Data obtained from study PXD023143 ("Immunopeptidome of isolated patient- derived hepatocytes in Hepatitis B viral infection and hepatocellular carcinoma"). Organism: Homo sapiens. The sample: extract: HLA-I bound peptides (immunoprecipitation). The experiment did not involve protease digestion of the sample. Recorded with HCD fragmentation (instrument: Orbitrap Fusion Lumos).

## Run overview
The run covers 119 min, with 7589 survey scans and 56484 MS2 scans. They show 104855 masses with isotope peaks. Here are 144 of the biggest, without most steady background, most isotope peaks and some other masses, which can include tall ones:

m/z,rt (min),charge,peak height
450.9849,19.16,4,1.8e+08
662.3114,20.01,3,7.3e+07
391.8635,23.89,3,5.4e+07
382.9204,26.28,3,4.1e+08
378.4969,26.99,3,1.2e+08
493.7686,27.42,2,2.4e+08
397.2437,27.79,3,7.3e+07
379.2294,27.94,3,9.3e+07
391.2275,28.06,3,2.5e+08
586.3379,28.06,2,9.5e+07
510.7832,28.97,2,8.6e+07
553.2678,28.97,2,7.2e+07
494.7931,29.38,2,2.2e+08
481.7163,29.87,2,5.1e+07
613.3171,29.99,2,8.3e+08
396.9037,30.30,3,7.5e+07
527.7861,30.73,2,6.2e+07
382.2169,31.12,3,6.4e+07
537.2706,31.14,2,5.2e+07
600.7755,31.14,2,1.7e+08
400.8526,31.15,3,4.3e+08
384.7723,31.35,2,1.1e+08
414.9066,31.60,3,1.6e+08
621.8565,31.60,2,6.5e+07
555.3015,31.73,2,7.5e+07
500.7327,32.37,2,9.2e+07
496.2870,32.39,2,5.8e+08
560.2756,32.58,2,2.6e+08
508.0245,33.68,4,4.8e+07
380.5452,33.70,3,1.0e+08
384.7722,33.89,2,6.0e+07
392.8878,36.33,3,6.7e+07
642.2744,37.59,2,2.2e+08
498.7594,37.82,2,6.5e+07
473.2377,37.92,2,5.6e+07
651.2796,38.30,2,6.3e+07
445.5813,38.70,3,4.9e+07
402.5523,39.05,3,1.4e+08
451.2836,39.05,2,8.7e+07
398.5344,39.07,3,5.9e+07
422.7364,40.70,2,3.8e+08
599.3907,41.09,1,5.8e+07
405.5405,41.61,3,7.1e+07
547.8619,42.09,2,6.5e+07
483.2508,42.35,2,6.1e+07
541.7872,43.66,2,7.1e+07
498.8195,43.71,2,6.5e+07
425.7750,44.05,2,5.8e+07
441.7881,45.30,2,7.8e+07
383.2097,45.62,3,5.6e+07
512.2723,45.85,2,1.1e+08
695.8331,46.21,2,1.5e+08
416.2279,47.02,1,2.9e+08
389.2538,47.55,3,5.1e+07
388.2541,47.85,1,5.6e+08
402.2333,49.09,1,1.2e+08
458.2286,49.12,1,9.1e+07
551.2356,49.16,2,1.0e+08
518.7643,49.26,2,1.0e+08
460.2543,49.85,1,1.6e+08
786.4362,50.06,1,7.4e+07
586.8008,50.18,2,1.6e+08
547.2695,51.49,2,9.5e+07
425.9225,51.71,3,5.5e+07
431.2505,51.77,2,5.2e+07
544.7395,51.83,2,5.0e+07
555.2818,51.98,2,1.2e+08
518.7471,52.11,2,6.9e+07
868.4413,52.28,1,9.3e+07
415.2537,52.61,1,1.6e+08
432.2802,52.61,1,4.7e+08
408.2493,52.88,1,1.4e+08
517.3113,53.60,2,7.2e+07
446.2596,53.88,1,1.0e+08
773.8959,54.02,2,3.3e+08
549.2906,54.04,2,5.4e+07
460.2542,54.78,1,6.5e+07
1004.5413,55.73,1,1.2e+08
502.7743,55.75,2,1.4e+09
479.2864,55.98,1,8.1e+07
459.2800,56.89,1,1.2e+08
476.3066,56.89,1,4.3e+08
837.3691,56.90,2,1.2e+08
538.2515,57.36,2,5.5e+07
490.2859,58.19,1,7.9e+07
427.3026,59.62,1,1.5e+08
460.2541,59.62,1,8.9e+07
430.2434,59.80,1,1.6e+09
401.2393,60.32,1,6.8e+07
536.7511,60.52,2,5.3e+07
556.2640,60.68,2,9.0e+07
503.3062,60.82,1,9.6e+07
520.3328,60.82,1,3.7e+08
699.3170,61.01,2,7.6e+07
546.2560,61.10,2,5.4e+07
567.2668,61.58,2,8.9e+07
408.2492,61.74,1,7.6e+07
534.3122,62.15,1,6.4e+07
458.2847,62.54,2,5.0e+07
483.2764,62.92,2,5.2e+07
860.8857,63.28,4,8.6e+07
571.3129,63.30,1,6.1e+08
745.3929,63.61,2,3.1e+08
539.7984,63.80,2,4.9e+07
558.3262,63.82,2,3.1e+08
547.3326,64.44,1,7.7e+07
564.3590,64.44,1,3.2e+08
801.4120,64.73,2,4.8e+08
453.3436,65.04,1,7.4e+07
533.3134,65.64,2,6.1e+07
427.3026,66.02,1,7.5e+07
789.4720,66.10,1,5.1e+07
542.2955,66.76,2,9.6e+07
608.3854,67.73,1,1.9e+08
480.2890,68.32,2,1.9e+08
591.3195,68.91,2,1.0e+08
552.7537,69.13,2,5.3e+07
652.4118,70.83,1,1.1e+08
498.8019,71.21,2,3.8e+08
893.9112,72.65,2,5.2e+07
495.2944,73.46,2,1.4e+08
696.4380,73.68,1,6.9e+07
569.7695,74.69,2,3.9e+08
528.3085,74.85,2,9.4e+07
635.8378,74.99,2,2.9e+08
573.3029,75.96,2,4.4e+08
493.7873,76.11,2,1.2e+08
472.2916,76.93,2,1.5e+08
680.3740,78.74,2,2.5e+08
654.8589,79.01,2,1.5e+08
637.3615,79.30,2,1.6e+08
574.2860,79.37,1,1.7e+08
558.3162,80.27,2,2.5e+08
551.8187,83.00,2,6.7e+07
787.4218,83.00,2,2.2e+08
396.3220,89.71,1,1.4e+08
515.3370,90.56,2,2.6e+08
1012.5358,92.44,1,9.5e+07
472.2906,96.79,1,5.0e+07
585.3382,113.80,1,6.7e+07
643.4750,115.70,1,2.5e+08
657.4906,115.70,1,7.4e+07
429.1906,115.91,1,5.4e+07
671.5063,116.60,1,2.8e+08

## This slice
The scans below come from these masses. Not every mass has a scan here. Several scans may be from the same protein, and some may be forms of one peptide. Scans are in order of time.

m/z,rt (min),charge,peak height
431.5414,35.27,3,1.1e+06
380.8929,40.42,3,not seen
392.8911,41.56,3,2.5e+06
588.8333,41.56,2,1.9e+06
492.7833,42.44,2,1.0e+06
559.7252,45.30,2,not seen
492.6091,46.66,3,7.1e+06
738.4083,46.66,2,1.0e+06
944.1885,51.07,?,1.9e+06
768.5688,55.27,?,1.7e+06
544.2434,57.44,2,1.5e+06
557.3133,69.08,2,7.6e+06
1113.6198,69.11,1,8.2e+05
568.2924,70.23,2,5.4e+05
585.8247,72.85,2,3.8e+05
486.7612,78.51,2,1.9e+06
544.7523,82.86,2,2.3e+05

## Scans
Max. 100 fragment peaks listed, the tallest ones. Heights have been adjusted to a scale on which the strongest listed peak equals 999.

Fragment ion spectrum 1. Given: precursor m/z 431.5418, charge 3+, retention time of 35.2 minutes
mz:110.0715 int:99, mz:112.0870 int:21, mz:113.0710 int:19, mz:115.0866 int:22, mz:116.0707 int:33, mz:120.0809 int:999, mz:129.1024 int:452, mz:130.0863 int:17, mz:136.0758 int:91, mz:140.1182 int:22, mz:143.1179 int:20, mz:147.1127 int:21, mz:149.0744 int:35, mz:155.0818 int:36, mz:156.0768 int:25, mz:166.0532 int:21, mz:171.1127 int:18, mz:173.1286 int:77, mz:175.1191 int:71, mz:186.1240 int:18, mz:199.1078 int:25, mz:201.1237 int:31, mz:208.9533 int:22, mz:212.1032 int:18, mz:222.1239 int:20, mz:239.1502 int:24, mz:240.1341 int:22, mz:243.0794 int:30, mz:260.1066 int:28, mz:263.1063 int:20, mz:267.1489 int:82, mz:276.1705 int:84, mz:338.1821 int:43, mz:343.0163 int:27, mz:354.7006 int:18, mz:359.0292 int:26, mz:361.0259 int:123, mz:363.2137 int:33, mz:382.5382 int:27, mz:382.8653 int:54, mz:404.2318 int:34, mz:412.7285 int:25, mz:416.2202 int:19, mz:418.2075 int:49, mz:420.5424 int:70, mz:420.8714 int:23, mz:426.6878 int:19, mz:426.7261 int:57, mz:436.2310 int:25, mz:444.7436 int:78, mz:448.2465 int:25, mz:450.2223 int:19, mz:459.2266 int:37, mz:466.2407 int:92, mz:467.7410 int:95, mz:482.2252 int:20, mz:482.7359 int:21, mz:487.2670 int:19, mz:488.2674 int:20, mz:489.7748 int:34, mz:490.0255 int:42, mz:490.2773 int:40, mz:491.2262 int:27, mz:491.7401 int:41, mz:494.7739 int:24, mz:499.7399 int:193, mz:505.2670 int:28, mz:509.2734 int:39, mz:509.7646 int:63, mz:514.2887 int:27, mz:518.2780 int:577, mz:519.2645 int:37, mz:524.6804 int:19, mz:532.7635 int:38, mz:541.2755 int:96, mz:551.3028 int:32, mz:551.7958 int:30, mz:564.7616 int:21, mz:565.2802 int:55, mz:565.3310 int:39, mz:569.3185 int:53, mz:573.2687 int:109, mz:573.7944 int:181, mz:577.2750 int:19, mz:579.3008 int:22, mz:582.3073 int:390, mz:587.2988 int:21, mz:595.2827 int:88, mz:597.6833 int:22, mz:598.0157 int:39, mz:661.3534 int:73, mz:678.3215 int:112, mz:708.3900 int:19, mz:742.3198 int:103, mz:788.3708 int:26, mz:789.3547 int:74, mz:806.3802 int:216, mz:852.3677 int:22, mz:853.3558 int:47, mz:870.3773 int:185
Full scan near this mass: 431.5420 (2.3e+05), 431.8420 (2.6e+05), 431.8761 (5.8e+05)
Shortlist:
* FFKQM[Oxidation]EQRY - 0.99
Peaks accounted for:
112.0870	imm R-NH3
120.0809	imm F
136.0758	imm Y
267.1489	a2
338.1821	y2
404.2318	internal FKQ
426.6878	y6-H2O²⁺
466.2407	y3
467.7410	y7-CH4SO²⁺
491.2262	y7-NH3²⁺
499.7399	y7²⁺
541.2755	y8-CH4SO²⁺
551.3028	b4
564.7616	y8-NH3²⁺
573.2687	y8²⁺
577.2750	y4-H2O
595.2827	y4
678.3215	y5-CH4SO
742.3198	y5
806.3802	y6-CH4SO
852.3677	y6-H2O
853.3558	y6-NH3
870.3773	y6

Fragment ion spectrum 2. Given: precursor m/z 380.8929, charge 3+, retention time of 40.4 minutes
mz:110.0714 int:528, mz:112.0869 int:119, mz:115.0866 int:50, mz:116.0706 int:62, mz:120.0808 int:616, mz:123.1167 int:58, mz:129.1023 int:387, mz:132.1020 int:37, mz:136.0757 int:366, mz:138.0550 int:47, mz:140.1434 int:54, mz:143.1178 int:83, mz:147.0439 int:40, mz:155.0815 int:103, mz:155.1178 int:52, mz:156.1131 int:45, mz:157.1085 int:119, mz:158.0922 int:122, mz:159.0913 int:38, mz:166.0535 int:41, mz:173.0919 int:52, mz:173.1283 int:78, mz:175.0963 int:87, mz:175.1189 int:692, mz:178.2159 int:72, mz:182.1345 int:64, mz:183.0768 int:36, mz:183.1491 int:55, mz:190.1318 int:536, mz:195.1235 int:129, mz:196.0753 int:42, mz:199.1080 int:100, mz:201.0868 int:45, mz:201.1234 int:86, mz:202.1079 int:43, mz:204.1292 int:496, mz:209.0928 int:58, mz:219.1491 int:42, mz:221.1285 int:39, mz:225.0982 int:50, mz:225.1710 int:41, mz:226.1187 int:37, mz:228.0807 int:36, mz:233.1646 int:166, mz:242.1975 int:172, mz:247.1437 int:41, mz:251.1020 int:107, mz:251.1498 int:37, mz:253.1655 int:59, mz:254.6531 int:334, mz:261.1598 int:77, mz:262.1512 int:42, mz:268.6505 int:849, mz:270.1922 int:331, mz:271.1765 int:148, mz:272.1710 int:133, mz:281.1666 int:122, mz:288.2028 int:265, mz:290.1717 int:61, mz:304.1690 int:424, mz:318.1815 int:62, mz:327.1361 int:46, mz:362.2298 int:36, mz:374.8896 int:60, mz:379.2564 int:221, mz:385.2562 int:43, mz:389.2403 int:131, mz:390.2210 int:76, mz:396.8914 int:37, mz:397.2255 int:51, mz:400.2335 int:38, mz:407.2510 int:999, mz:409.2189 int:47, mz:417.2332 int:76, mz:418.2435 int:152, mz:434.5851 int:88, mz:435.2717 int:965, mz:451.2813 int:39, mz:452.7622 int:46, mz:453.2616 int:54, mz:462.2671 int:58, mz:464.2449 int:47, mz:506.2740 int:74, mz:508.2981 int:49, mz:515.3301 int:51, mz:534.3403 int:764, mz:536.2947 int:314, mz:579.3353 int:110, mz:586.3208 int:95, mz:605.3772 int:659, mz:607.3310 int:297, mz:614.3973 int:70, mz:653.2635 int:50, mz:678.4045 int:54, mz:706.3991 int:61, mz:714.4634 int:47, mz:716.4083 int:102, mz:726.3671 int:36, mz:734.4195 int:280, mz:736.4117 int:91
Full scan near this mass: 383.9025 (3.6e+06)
Shortlist:
* RLHEAVFLR - 0.99
Peaks accounted for:
110.0714	imm H
112.0869	imm R-NH3
120.0808	imm F
157.1085	y1-H2O
158.0922	y1-NH3
173.0919	internal EA-CO
175.1189	y1
183.0768	internal EA-H2O
195.1235	b3-H2O²⁺
201.0868	internal EA
204.1292	b3²⁺
219.1491	internal VF-CO
233.1646	internal FL-CO
242.1975	a2
247.1437	internal VF
251.1498	internal LH
253.1655	b2-NH3
261.1598	internal FL
268.6505	b4²⁺
270.1922	b2
271.1765	y2-NH3
288.2028	y2
304.1690	b5²⁺
318.1815	internal AVF
374.8896	prec-H2O³⁺
379.2564	a3
389.2403	b3-H2O
390.2210	b3-NH3
407.2510	b3
418.2435	y3-NH3
435.2717	y3
508.2981	a4
534.3403	y4
536.2947	b4
579.3353	a5
605.3772	y5
607.3310	b5
678.4045	a6
706.3991	b6
716.4083	y6-H2O
734.4195	y6

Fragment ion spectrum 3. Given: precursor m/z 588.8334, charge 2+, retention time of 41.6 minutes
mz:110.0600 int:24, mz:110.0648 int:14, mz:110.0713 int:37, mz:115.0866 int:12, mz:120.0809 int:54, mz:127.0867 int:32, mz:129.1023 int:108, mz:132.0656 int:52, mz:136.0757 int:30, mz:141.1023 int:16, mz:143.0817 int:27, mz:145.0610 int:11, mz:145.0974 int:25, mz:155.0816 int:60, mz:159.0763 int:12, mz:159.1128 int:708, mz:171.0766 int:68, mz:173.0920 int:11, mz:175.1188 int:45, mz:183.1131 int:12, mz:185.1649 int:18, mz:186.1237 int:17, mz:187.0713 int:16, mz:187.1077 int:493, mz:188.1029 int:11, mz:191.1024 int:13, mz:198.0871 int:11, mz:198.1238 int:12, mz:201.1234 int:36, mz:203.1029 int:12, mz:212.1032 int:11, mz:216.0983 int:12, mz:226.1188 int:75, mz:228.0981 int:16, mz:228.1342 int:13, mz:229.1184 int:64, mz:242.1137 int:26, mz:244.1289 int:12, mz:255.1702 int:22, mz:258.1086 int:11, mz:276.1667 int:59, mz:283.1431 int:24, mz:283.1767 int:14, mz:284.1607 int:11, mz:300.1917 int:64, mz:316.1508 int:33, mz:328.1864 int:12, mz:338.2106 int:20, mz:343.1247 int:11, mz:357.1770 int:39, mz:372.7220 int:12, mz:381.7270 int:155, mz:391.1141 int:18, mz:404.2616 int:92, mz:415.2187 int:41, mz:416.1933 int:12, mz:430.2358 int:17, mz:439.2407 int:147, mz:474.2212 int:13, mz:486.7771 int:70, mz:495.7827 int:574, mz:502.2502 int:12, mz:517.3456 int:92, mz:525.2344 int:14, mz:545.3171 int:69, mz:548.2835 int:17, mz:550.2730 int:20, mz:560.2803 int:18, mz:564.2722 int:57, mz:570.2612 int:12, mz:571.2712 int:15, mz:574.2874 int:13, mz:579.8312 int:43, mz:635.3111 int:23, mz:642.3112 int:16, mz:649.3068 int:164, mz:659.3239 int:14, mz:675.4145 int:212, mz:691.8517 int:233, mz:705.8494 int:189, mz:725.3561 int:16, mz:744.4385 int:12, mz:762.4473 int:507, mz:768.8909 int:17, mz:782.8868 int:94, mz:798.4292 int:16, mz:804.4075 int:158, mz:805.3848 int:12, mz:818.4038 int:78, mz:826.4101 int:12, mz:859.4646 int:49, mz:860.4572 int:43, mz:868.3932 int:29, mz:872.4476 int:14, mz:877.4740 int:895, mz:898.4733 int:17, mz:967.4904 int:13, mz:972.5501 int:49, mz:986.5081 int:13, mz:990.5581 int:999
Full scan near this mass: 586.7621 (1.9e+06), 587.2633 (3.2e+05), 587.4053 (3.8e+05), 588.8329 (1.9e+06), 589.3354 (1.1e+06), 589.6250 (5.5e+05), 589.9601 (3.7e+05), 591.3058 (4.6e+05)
Shortlist:
* SVLDSSALKTR - 0.99
Peaks accounted for:
159.0763	internal SA
159.1128	a2
175.1188	y1
187.1077	b2
201.1234	internal LD-CO
229.1184	internal LD
276.1667	y2
300.1917	b3
316.1508	internal LDS
328.1864	internal VLD
338.2106	y6²⁺
372.7220	y7-H2O²⁺
381.7270	y7²⁺
404.2616	y3
415.2187	b4
430.2358	y8-H2O²⁺
439.2407	y8²⁺
486.7771	y9-H2O²⁺
495.7827	y9²⁺
502.2502	b5
517.3456	y4
545.3171	y10²⁺
571.2712	b6-H2O
579.8312	prec-H2O²⁺
642.3112	b7-H2O
675.4145	y6
744.4385	y7-H2O
762.4473	y7
859.4646	y8-H2O
877.4740	y8
972.5501	y9-H2O
990.5581	y9

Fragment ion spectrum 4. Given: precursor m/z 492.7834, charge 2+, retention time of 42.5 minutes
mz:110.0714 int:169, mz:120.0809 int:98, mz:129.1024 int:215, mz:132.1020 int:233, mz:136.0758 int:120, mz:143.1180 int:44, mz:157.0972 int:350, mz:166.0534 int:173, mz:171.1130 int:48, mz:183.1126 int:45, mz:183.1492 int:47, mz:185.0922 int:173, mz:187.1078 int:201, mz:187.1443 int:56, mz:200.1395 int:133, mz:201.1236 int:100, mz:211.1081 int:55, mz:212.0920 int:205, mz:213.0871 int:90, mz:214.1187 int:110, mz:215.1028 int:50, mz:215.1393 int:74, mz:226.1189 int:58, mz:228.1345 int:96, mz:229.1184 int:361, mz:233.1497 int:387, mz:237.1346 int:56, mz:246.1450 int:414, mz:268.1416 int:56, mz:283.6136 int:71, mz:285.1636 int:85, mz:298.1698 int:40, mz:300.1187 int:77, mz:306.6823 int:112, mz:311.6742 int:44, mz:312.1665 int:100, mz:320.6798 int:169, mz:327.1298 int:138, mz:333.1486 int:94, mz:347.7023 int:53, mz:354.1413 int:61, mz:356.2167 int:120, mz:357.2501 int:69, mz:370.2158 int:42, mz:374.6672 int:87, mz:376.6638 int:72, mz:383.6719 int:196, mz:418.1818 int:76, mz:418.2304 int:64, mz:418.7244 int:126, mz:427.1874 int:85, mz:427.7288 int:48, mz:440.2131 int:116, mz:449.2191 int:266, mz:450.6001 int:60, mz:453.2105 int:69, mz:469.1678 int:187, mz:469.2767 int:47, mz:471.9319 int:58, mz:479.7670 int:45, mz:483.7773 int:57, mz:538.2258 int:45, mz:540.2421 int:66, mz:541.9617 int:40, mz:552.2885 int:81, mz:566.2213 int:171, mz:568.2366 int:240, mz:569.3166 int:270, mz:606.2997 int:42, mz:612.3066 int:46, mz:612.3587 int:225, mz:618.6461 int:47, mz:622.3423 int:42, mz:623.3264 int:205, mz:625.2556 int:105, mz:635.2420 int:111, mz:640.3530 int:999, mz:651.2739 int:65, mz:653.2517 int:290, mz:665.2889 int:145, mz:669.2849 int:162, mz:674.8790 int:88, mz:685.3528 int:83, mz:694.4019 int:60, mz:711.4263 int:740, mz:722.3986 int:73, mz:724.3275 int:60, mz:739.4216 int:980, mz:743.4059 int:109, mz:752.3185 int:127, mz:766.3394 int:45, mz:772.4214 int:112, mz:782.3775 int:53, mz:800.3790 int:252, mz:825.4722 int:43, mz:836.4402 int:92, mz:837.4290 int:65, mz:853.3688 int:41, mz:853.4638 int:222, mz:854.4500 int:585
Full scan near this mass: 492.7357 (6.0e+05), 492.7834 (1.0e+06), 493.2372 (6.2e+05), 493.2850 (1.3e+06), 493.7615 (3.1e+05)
Shortlist:
* QRVGQAVNL - 0.99
Peaks accounted for:
132.1020	y1
228.1345	y2-H2O
229.1184	y2-NH3
246.1450	y2
268.1416	b2-NH3
285.1636	b2
311.6742	b6-H2O²⁺
312.1665	b6-NH3²⁺
320.6798	b6²⁺
370.2158	b7²⁺
418.2304	b8-H2O²⁺
418.7244	b8-NH3²⁺
483.7773	prec-H2O²⁺
552.2885	b5-NH3
569.3166	b5
612.3587	a6
622.3423	b6-H2O
623.3264	b6-NH3
640.3530	b6
711.4263	a7
722.3986	b7-NH3
739.4216	b7
825.4722	a8
836.4402	b8-NH3
853.4638	b8

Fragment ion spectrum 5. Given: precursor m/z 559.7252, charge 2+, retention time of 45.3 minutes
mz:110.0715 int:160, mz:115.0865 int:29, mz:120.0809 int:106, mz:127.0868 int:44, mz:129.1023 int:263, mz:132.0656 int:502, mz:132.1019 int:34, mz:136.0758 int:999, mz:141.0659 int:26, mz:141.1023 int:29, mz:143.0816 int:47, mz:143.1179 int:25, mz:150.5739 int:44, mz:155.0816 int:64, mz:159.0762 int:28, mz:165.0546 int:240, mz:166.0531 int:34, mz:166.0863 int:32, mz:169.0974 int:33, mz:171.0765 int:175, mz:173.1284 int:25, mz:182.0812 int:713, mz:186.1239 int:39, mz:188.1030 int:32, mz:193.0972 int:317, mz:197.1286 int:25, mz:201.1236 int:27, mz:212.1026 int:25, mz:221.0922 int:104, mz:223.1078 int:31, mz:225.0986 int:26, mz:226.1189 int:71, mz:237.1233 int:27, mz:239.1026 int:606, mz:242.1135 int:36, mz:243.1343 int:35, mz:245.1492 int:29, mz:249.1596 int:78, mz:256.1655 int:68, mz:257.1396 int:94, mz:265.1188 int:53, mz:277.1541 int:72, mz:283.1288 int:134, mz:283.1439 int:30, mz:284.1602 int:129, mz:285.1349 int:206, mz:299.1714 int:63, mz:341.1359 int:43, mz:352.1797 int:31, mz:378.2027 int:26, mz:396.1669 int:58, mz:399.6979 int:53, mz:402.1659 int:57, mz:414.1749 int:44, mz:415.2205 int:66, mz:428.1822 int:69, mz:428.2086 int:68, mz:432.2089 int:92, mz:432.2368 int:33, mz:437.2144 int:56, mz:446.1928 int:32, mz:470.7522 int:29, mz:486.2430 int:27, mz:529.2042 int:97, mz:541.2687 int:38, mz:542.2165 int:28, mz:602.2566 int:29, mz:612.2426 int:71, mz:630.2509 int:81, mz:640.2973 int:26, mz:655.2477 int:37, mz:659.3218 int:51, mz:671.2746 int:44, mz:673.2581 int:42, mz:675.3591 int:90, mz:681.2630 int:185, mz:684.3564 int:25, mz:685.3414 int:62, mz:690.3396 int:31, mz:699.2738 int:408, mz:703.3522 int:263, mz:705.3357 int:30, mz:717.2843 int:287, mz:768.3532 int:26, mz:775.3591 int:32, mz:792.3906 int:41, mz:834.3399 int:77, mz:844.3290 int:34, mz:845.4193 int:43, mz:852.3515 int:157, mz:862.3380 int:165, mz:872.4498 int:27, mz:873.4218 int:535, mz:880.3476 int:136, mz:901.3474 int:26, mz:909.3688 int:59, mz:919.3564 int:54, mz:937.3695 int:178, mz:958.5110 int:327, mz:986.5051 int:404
Shortlist:
* HFEDTSYGY - 0.99
Peaks accounted for:
110.0715	imm H
120.0809	imm F
136.0758	imm Y
182.0812	y1
221.0922	y2-H2O
239.1026	y2
257.1396	a2
285.1349	b2
396.1669	b3-H2O
402.1659	y3
414.1749	b3
529.2042	b4
602.2566	a5
612.2426	b5-H2O
630.2509	b5
699.2738	b6-H2O
717.2843	b6
852.3515	a7
862.3380	b7-H2O
880.3476	b7
909.3688	a8
919.3564	b8-H2O
937.3695	b8

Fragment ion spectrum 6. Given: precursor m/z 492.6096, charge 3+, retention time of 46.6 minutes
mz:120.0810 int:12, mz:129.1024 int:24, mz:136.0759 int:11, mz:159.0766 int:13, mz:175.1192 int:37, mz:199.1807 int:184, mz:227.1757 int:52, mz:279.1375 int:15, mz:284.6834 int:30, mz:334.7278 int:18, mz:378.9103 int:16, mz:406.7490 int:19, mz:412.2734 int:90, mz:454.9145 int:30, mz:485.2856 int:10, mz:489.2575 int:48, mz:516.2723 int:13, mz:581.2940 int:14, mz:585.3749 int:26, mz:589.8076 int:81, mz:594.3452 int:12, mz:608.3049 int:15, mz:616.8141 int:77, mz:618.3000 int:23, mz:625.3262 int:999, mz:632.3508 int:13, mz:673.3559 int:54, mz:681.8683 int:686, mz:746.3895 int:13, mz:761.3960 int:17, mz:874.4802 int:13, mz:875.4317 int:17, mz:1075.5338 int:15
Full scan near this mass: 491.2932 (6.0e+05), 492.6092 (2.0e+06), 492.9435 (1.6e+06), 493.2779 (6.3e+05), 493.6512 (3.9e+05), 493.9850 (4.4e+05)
Shortlist:
* ILAFREKEWQR - 0.99
Peaks accounted for:
120.0810	imm F
175.1192	y1
199.1807	a2
227.1757	b2
454.9145	y10³⁺
489.2575	y3
516.2723	y7²⁺
581.2940	y8-NH3²⁺
589.8076	y8²⁺
616.8141	y9-NH3²⁺
618.3000	y4
625.3262	y9²⁺
673.3559	y10-NH3²⁺
681.8683	y10²⁺
746.3895	y5
875.4317	y6

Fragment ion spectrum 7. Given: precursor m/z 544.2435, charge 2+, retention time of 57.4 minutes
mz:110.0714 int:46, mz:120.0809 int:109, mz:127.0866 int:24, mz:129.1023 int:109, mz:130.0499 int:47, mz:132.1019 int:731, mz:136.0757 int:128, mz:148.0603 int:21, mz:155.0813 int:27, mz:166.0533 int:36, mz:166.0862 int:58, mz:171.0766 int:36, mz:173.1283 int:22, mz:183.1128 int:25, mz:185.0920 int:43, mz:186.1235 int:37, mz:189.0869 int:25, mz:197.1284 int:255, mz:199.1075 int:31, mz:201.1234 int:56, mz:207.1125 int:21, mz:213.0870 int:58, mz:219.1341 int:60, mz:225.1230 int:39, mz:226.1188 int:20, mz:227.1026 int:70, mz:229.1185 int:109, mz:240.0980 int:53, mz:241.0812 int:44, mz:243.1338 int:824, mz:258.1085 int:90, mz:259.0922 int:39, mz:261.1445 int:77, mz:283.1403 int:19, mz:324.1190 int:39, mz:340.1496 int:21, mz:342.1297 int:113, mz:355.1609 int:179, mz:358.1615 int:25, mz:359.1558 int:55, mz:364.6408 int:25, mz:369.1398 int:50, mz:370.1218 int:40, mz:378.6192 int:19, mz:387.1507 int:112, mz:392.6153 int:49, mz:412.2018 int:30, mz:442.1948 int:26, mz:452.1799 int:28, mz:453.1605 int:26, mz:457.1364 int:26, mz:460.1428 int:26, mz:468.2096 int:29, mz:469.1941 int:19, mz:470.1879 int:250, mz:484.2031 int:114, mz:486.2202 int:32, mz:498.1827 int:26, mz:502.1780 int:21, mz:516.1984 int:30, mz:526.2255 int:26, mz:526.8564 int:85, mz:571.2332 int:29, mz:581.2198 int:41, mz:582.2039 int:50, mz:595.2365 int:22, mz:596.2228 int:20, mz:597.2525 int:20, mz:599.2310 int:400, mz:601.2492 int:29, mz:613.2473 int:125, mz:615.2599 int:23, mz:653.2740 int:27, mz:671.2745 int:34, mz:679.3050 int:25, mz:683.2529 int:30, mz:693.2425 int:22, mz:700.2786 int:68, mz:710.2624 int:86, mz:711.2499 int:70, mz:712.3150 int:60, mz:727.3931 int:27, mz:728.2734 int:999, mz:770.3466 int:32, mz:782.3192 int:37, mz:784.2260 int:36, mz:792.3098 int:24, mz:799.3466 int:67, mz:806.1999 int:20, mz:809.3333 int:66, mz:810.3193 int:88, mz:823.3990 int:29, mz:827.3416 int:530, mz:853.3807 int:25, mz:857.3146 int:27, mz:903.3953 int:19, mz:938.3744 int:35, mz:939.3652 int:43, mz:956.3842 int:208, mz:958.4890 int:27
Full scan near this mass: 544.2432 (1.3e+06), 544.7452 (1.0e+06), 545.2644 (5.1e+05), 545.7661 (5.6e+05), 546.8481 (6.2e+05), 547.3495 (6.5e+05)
Shortlist:
* DPEQEEVEL - 0.99
Peaks accounted for:
132.1019	y1
185.0920	a2
199.1075	internal PE-CO
201.1234	internal EV-CO
213.0870	b2
227.1026	internal PE
229.1185	internal EV
240.0980	internal EQ-H2O
241.0812	internal EE-H2O
243.1338	y2-H2O
258.1085	internal EQ
259.0922	internal EE
261.1445	y2
324.1190	b3-H2O
340.1496	internal EEV-H2O
342.1297	b3
355.1609	internal PEQ
358.1615	internal EEV
369.1398	internal EQE-H2O
387.1507	internal EQE
442.1948	a4
452.1799	b4-H2O
453.1605	b4-NH3
470.1879	b4
484.2031	internal PEQE
486.2202	internal QEEV
571.2332	a5
581.2198	b5-H2O
582.2039	b5-NH3
599.2310	b5
613.2473	internal PEQEE
700.2786	a6
710.2624	b6-H2O
711.2499	b6-NH3
712.3150	internal PEQEEV
728.2734	b6
799.3466	a7
809.3333	b7-H2O
810.3193	b7-NH3
827.3416	b7
938.3744	b8-H2O
939.3652	b8-NH3
956.3842	b8

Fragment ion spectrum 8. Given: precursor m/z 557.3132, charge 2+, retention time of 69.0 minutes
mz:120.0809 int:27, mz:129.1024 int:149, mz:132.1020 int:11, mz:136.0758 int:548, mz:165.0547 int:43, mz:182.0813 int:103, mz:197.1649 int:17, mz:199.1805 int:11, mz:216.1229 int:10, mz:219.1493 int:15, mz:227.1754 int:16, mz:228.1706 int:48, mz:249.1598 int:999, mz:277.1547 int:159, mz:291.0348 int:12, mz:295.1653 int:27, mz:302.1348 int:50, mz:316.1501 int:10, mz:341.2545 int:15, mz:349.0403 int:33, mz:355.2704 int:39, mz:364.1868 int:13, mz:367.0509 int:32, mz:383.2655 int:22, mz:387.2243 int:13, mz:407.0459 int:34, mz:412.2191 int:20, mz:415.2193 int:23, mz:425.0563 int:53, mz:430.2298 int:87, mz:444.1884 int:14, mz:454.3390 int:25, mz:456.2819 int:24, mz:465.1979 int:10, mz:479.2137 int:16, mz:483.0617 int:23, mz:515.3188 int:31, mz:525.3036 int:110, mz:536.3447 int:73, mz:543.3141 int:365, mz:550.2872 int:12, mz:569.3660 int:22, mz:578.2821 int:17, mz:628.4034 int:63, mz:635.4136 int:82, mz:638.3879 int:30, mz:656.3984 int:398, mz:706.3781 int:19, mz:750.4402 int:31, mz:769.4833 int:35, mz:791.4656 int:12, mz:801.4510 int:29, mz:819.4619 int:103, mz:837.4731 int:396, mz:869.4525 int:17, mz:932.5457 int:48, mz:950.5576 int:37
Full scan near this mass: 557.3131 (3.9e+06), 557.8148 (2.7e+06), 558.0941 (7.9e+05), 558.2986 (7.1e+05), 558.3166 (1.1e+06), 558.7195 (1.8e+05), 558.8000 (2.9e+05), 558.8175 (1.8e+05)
Shortlist:
* YISDVKLLY - 0.99
Peaks accounted for:
136.0758	imm Y
182.0813	y1
199.1805	internal LL-CO
227.1754	internal LL
228.1706	internal VK
249.1598	a2
277.1547	b2
295.1653	y2
302.1348	internal SDV
316.1501	internal ISD
341.2545	internal VKL
355.2704	internal KLL
364.1868	b3
415.2193	internal ISDV
430.2298	internal SDVK
454.3390	internal VKLL
456.2819	internal DVKL
479.2137	b4
536.3447	y4
550.2872	a5
578.2821	b5
635.4136	y5
706.3781	b6
750.4402	y6
791.4656	a7
801.4510	b7-H2O
819.4619	b7
837.4731	y7
932.5457	b8
950.5576	y8

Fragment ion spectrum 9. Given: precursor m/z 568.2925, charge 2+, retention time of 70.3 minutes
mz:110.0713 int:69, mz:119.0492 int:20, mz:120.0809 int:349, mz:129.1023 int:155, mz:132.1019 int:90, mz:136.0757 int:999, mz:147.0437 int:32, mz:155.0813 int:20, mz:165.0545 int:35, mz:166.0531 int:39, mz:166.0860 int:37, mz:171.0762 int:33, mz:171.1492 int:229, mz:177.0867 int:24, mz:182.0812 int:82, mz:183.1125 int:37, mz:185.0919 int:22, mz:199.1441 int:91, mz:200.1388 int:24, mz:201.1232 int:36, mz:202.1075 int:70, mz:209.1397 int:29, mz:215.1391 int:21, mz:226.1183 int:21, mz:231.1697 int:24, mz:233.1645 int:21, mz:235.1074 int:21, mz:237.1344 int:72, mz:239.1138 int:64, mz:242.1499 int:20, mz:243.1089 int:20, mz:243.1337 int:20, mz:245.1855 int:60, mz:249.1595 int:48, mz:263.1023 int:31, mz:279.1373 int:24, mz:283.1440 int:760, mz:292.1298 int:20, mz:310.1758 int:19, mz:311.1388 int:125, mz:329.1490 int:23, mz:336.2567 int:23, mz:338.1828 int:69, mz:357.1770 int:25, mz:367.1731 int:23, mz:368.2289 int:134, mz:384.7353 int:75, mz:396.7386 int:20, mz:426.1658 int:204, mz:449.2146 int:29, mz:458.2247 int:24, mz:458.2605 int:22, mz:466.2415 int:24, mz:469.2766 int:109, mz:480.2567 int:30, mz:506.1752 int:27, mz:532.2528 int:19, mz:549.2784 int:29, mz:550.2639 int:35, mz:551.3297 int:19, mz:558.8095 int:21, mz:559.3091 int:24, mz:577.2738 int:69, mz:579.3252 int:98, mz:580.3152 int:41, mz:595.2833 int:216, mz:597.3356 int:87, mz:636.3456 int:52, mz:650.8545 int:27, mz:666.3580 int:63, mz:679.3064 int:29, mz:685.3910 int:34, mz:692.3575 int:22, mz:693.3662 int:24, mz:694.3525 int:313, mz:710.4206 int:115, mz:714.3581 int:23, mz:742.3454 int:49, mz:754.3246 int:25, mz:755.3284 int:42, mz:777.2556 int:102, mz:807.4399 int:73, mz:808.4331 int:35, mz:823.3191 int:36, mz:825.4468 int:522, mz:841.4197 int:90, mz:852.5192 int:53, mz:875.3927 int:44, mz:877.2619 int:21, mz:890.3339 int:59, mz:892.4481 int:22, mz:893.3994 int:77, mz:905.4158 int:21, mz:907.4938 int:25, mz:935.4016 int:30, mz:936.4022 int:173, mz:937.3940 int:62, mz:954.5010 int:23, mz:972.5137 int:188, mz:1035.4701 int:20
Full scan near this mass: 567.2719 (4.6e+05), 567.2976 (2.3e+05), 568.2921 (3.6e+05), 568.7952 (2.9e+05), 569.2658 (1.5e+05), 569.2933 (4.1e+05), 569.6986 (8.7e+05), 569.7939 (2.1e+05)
Shortlist:
* YFDLQTHVI - 0.99
Peaks accounted for:
110.0713	imm H
120.0809	imm F
132.1019	y1
136.0757	imm Y
209.1397	internal HV-CO
231.1697	y2
235.1074	internal FD-CO
237.1344	internal HV
239.1138	internal TH
242.1499	internal LQ
263.1023	internal FD
283.1440	a2
311.1388	b2
338.1828	internal THV
357.1770	internal DLQ
367.1731	internal QTH
368.2289	y3
426.1658	b3
458.2247	internal DLQT
466.2415	internal QTHV
469.2766	y4
480.2567	internal LQTH
579.3252	y5-H2O
597.3356	y5
710.4206	y6
807.4399	y7-H2O
825.4468	y7
905.4158	b7
954.5010	y8-H2O
972.5137	y8

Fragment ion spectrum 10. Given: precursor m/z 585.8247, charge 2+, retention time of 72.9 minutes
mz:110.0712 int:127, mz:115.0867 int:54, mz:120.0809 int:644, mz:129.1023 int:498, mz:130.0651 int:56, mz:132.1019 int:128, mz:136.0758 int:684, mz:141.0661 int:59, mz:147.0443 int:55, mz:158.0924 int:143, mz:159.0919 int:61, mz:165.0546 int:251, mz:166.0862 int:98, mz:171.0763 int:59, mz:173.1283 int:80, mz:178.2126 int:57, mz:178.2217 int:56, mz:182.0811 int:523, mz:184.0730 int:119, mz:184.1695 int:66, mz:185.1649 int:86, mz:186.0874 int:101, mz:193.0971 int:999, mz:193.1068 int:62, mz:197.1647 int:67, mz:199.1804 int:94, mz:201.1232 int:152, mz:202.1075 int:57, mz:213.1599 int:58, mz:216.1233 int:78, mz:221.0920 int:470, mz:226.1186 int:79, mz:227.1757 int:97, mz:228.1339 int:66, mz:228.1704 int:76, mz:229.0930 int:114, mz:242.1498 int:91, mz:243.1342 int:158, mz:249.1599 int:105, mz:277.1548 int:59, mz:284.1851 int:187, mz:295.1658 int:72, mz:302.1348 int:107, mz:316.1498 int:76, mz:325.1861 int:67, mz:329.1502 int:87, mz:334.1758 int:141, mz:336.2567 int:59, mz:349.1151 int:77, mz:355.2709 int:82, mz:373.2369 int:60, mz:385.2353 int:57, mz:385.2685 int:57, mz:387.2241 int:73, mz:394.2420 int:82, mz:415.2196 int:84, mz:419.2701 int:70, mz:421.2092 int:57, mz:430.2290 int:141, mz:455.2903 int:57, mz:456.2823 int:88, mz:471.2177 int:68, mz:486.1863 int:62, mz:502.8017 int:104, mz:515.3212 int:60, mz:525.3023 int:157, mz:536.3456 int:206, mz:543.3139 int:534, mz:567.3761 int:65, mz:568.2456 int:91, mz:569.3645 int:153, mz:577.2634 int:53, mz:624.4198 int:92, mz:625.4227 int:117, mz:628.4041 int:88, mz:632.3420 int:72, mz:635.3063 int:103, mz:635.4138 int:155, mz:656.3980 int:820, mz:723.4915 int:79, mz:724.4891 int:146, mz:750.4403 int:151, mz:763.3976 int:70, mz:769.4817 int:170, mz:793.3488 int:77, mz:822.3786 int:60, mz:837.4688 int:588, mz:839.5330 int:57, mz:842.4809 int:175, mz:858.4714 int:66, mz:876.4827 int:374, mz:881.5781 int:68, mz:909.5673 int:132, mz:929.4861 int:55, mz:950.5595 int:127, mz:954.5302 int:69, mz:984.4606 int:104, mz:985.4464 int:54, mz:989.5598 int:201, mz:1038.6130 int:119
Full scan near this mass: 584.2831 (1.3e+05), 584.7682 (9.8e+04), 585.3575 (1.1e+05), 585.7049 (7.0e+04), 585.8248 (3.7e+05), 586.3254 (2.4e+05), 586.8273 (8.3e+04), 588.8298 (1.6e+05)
Compared with scan 8, the neutral mass is about 57.02 Da heavier. The peaks in common include scan 8's y1, y2, y4, y5, y6, y7 and y8. Shifted by that mass: scan 8's b2 to 334.1758 (b3 here), b3 to 421.2092 (b4 here), b5 to 635.3063 (b6 here), b6 to 763.3976 (b7 here), b7 to 876.4827 (b8 here).
Shortlist:
* GYISDVKLLY - 0.99
Peaks accounted for:
136.0758	imm Y
182.0811	y1
193.0971	a2
221.0920	b2
277.1548	y2-H2O
295.1658	y2
302.1348	internal SDV
316.1498	internal ISD
334.1758	b3
355.2709	internal KLL
415.2196	internal ISDV
421.2092	b4
430.2290	b8-NH3²⁺
456.2823	internal DVKL
536.3456	y4
635.3063	b6
635.4138	y5
750.4403	y6
763.3976	b7
837.4688	y7
858.4714	b8-H2O
876.4827	b8
950.5595	y8
989.5598	b9

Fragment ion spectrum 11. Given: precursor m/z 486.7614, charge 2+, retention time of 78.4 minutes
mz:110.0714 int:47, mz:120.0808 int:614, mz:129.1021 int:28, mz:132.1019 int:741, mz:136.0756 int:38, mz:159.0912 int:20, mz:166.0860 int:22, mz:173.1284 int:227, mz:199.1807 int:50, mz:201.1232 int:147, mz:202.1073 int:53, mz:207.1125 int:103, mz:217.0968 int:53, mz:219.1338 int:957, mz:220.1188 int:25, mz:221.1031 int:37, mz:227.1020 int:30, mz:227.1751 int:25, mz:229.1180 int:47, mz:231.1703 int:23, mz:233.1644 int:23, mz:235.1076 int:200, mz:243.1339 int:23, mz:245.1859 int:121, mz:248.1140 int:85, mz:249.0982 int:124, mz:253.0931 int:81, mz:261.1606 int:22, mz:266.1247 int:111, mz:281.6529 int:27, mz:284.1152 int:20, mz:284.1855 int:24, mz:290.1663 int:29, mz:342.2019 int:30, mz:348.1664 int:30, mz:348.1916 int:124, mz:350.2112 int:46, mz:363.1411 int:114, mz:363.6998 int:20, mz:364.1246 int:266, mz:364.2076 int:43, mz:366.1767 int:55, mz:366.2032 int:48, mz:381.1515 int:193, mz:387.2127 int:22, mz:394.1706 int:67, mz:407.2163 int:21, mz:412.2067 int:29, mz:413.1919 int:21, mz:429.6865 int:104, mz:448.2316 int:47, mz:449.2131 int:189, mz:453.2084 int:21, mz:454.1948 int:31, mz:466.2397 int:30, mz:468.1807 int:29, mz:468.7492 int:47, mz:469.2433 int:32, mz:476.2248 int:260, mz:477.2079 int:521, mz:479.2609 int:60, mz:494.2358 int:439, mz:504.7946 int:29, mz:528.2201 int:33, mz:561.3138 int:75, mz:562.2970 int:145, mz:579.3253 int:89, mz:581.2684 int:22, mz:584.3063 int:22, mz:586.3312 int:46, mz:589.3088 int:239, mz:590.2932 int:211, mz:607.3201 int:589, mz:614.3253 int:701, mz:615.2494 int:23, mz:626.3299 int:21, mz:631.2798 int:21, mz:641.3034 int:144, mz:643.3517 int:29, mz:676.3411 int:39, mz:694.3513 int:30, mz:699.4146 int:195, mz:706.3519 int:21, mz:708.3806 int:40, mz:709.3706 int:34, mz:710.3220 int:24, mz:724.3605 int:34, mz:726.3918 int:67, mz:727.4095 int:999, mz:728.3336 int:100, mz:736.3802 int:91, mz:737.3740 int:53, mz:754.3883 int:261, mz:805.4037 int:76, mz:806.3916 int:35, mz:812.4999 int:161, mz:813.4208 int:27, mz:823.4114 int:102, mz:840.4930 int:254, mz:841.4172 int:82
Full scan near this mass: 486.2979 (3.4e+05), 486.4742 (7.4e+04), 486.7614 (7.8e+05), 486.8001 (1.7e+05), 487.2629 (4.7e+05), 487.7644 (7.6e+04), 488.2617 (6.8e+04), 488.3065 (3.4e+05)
Shortlist:
* QHDLIFSL - 0.99
Peaks accounted for:
110.0714	imm H
120.0808	imm F
132.1019	y1
199.1807	internal LI-CO
201.1232	y2-H2O
207.1125	internal FS-CO
217.0968	internal FS-H2O
219.1338	y2
227.1751	internal LI
229.1180	internal DL
233.1644	internal IF-CO
235.1076	internal FS
248.1140	b2-H2O
249.0982	b2-NH3
253.0931	internal HD
261.1606	internal IF
266.1247	b2
342.2019	internal DLI
348.1916	y3-H2O
363.1411	b3-H2O
364.1246	b3-NH3
366.1767	internal HDL
366.2032	y3
381.1515	b3
412.2067	b7-H2O²⁺
466.2397	a4
476.2248	b4-H2O
477.2079	b4-NH3
479.2609	internal HDLI
494.2358	b4
579.3253	a5
589.3088	b5-H2O
590.2932	b5-NH3
607.3201	b5
726.3918	a6
736.3802	b6-H2O
754.3883	b6
813.4208	a7
823.4114	b7-H2O
841.4172	b7

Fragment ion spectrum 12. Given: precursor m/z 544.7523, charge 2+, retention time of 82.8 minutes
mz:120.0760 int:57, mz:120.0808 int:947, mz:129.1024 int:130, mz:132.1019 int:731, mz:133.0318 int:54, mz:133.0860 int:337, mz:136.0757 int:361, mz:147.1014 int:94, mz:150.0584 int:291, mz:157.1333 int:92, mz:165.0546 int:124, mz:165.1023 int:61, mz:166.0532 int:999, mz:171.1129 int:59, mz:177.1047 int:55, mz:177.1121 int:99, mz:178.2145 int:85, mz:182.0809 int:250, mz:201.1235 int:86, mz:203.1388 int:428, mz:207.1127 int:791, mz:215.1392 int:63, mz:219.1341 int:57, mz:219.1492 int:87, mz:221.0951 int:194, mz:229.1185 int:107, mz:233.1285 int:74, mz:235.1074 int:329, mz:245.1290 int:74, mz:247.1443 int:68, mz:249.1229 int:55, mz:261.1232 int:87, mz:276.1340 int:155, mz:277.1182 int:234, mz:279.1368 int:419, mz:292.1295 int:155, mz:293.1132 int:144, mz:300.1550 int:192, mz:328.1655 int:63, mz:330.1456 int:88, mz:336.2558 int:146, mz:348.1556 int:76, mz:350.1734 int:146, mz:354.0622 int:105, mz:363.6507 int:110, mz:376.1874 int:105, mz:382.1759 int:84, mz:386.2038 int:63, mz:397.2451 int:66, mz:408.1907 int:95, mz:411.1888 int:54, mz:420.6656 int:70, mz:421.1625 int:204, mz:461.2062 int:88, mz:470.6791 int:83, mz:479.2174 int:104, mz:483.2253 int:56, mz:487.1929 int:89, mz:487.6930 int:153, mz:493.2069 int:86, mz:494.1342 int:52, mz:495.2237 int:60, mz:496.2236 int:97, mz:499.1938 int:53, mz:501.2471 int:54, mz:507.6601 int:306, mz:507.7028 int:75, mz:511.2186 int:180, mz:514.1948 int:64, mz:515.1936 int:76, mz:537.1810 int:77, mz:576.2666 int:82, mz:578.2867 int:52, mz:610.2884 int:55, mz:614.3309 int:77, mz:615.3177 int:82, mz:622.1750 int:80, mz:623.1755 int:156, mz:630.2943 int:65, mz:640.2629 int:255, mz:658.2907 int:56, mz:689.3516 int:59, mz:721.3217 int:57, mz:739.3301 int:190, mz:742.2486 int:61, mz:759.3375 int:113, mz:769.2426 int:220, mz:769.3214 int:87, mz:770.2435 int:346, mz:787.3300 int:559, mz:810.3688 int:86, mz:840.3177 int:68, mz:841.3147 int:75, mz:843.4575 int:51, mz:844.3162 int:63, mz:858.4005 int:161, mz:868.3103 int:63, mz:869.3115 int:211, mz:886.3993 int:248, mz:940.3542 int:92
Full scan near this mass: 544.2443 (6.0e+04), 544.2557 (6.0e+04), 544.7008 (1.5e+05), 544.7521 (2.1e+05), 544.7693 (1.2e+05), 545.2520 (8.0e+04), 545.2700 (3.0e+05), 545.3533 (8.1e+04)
Shortlist:
* SFFEVEALM[Oxidation] - 0.99
Peaks accounted for:
120.0808	imm F
166.0532	y1
207.1127	a2
215.1392	y2-CH4SO
235.1074	b2
279.1368	y2
300.1550	internal VEA
350.1734	y3
376.1874	internal FEV
382.1759	b3
461.2062	y4-H2O
479.2174	y4
483.2253	a4
493.2069	b4-H2O
511.2186	b4
578.2867	y5
610.2884	b5
721.3217	b6-H2O
739.3301	b6
810.3688	b7
Another precursor seems to contribute: FPYSYEVAL (2+), giving y1 132.1019, y2 203.1388, b2 245.1290, b3 408.1907, b4 495.2237, b5 658.2907, b6 787.3300, b7 886.3993

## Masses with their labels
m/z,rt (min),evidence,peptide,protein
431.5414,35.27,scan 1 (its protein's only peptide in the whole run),FFKQM[Oxidation]EQRY,BAZ2A (rests on one peptide)
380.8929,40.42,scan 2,RLHEAVFLR,ACY1
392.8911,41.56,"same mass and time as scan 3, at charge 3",SVLDSSALKTR,KIAA1671
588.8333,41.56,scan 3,SVLDSSALKTR,KIAA1671
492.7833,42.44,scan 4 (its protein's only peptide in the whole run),QRVGQAVNL,CTNNAL1 (rests on one peptide)
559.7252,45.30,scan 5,HFEDTSYGY,SESN1
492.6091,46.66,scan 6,ILAFREKEWQR,ACY1
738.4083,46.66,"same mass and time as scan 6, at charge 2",ILAFREKEWQR,ACY1
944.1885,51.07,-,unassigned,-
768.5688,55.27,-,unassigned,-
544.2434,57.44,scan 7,DPEQEEVEL,MEA1
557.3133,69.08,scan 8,YISDVKLLY,F13B
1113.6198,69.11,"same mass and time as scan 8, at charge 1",YISDVKLLY,F13B
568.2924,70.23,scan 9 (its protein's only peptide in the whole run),YFDLQTHVI,PHF10 (rests on one peptide)
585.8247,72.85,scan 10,GYISDVKLLY,F13B
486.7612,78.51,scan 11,QHDLIFSL,HIF1A
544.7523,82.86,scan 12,SFFEVEALM[Oxidation],SESN1

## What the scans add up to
- Scans 2 and 6: 2 peptides of Aminoacylase-1 (ACY1, Q03154). These scans cover residues 226-236 and 378-386 of its 408 residues.
- Scans 5 and 12: 2 peptides of Sestrin-1 (SESN1, Q9Y6P5). These scans cover residues 269-277 and 328-336 of its 492 residues.
- Scans 8 and 10: 2 peptides of Coagulation factor XIII B chain (F13B, P05160). These scans cover residues 99-108 of its 661 residues.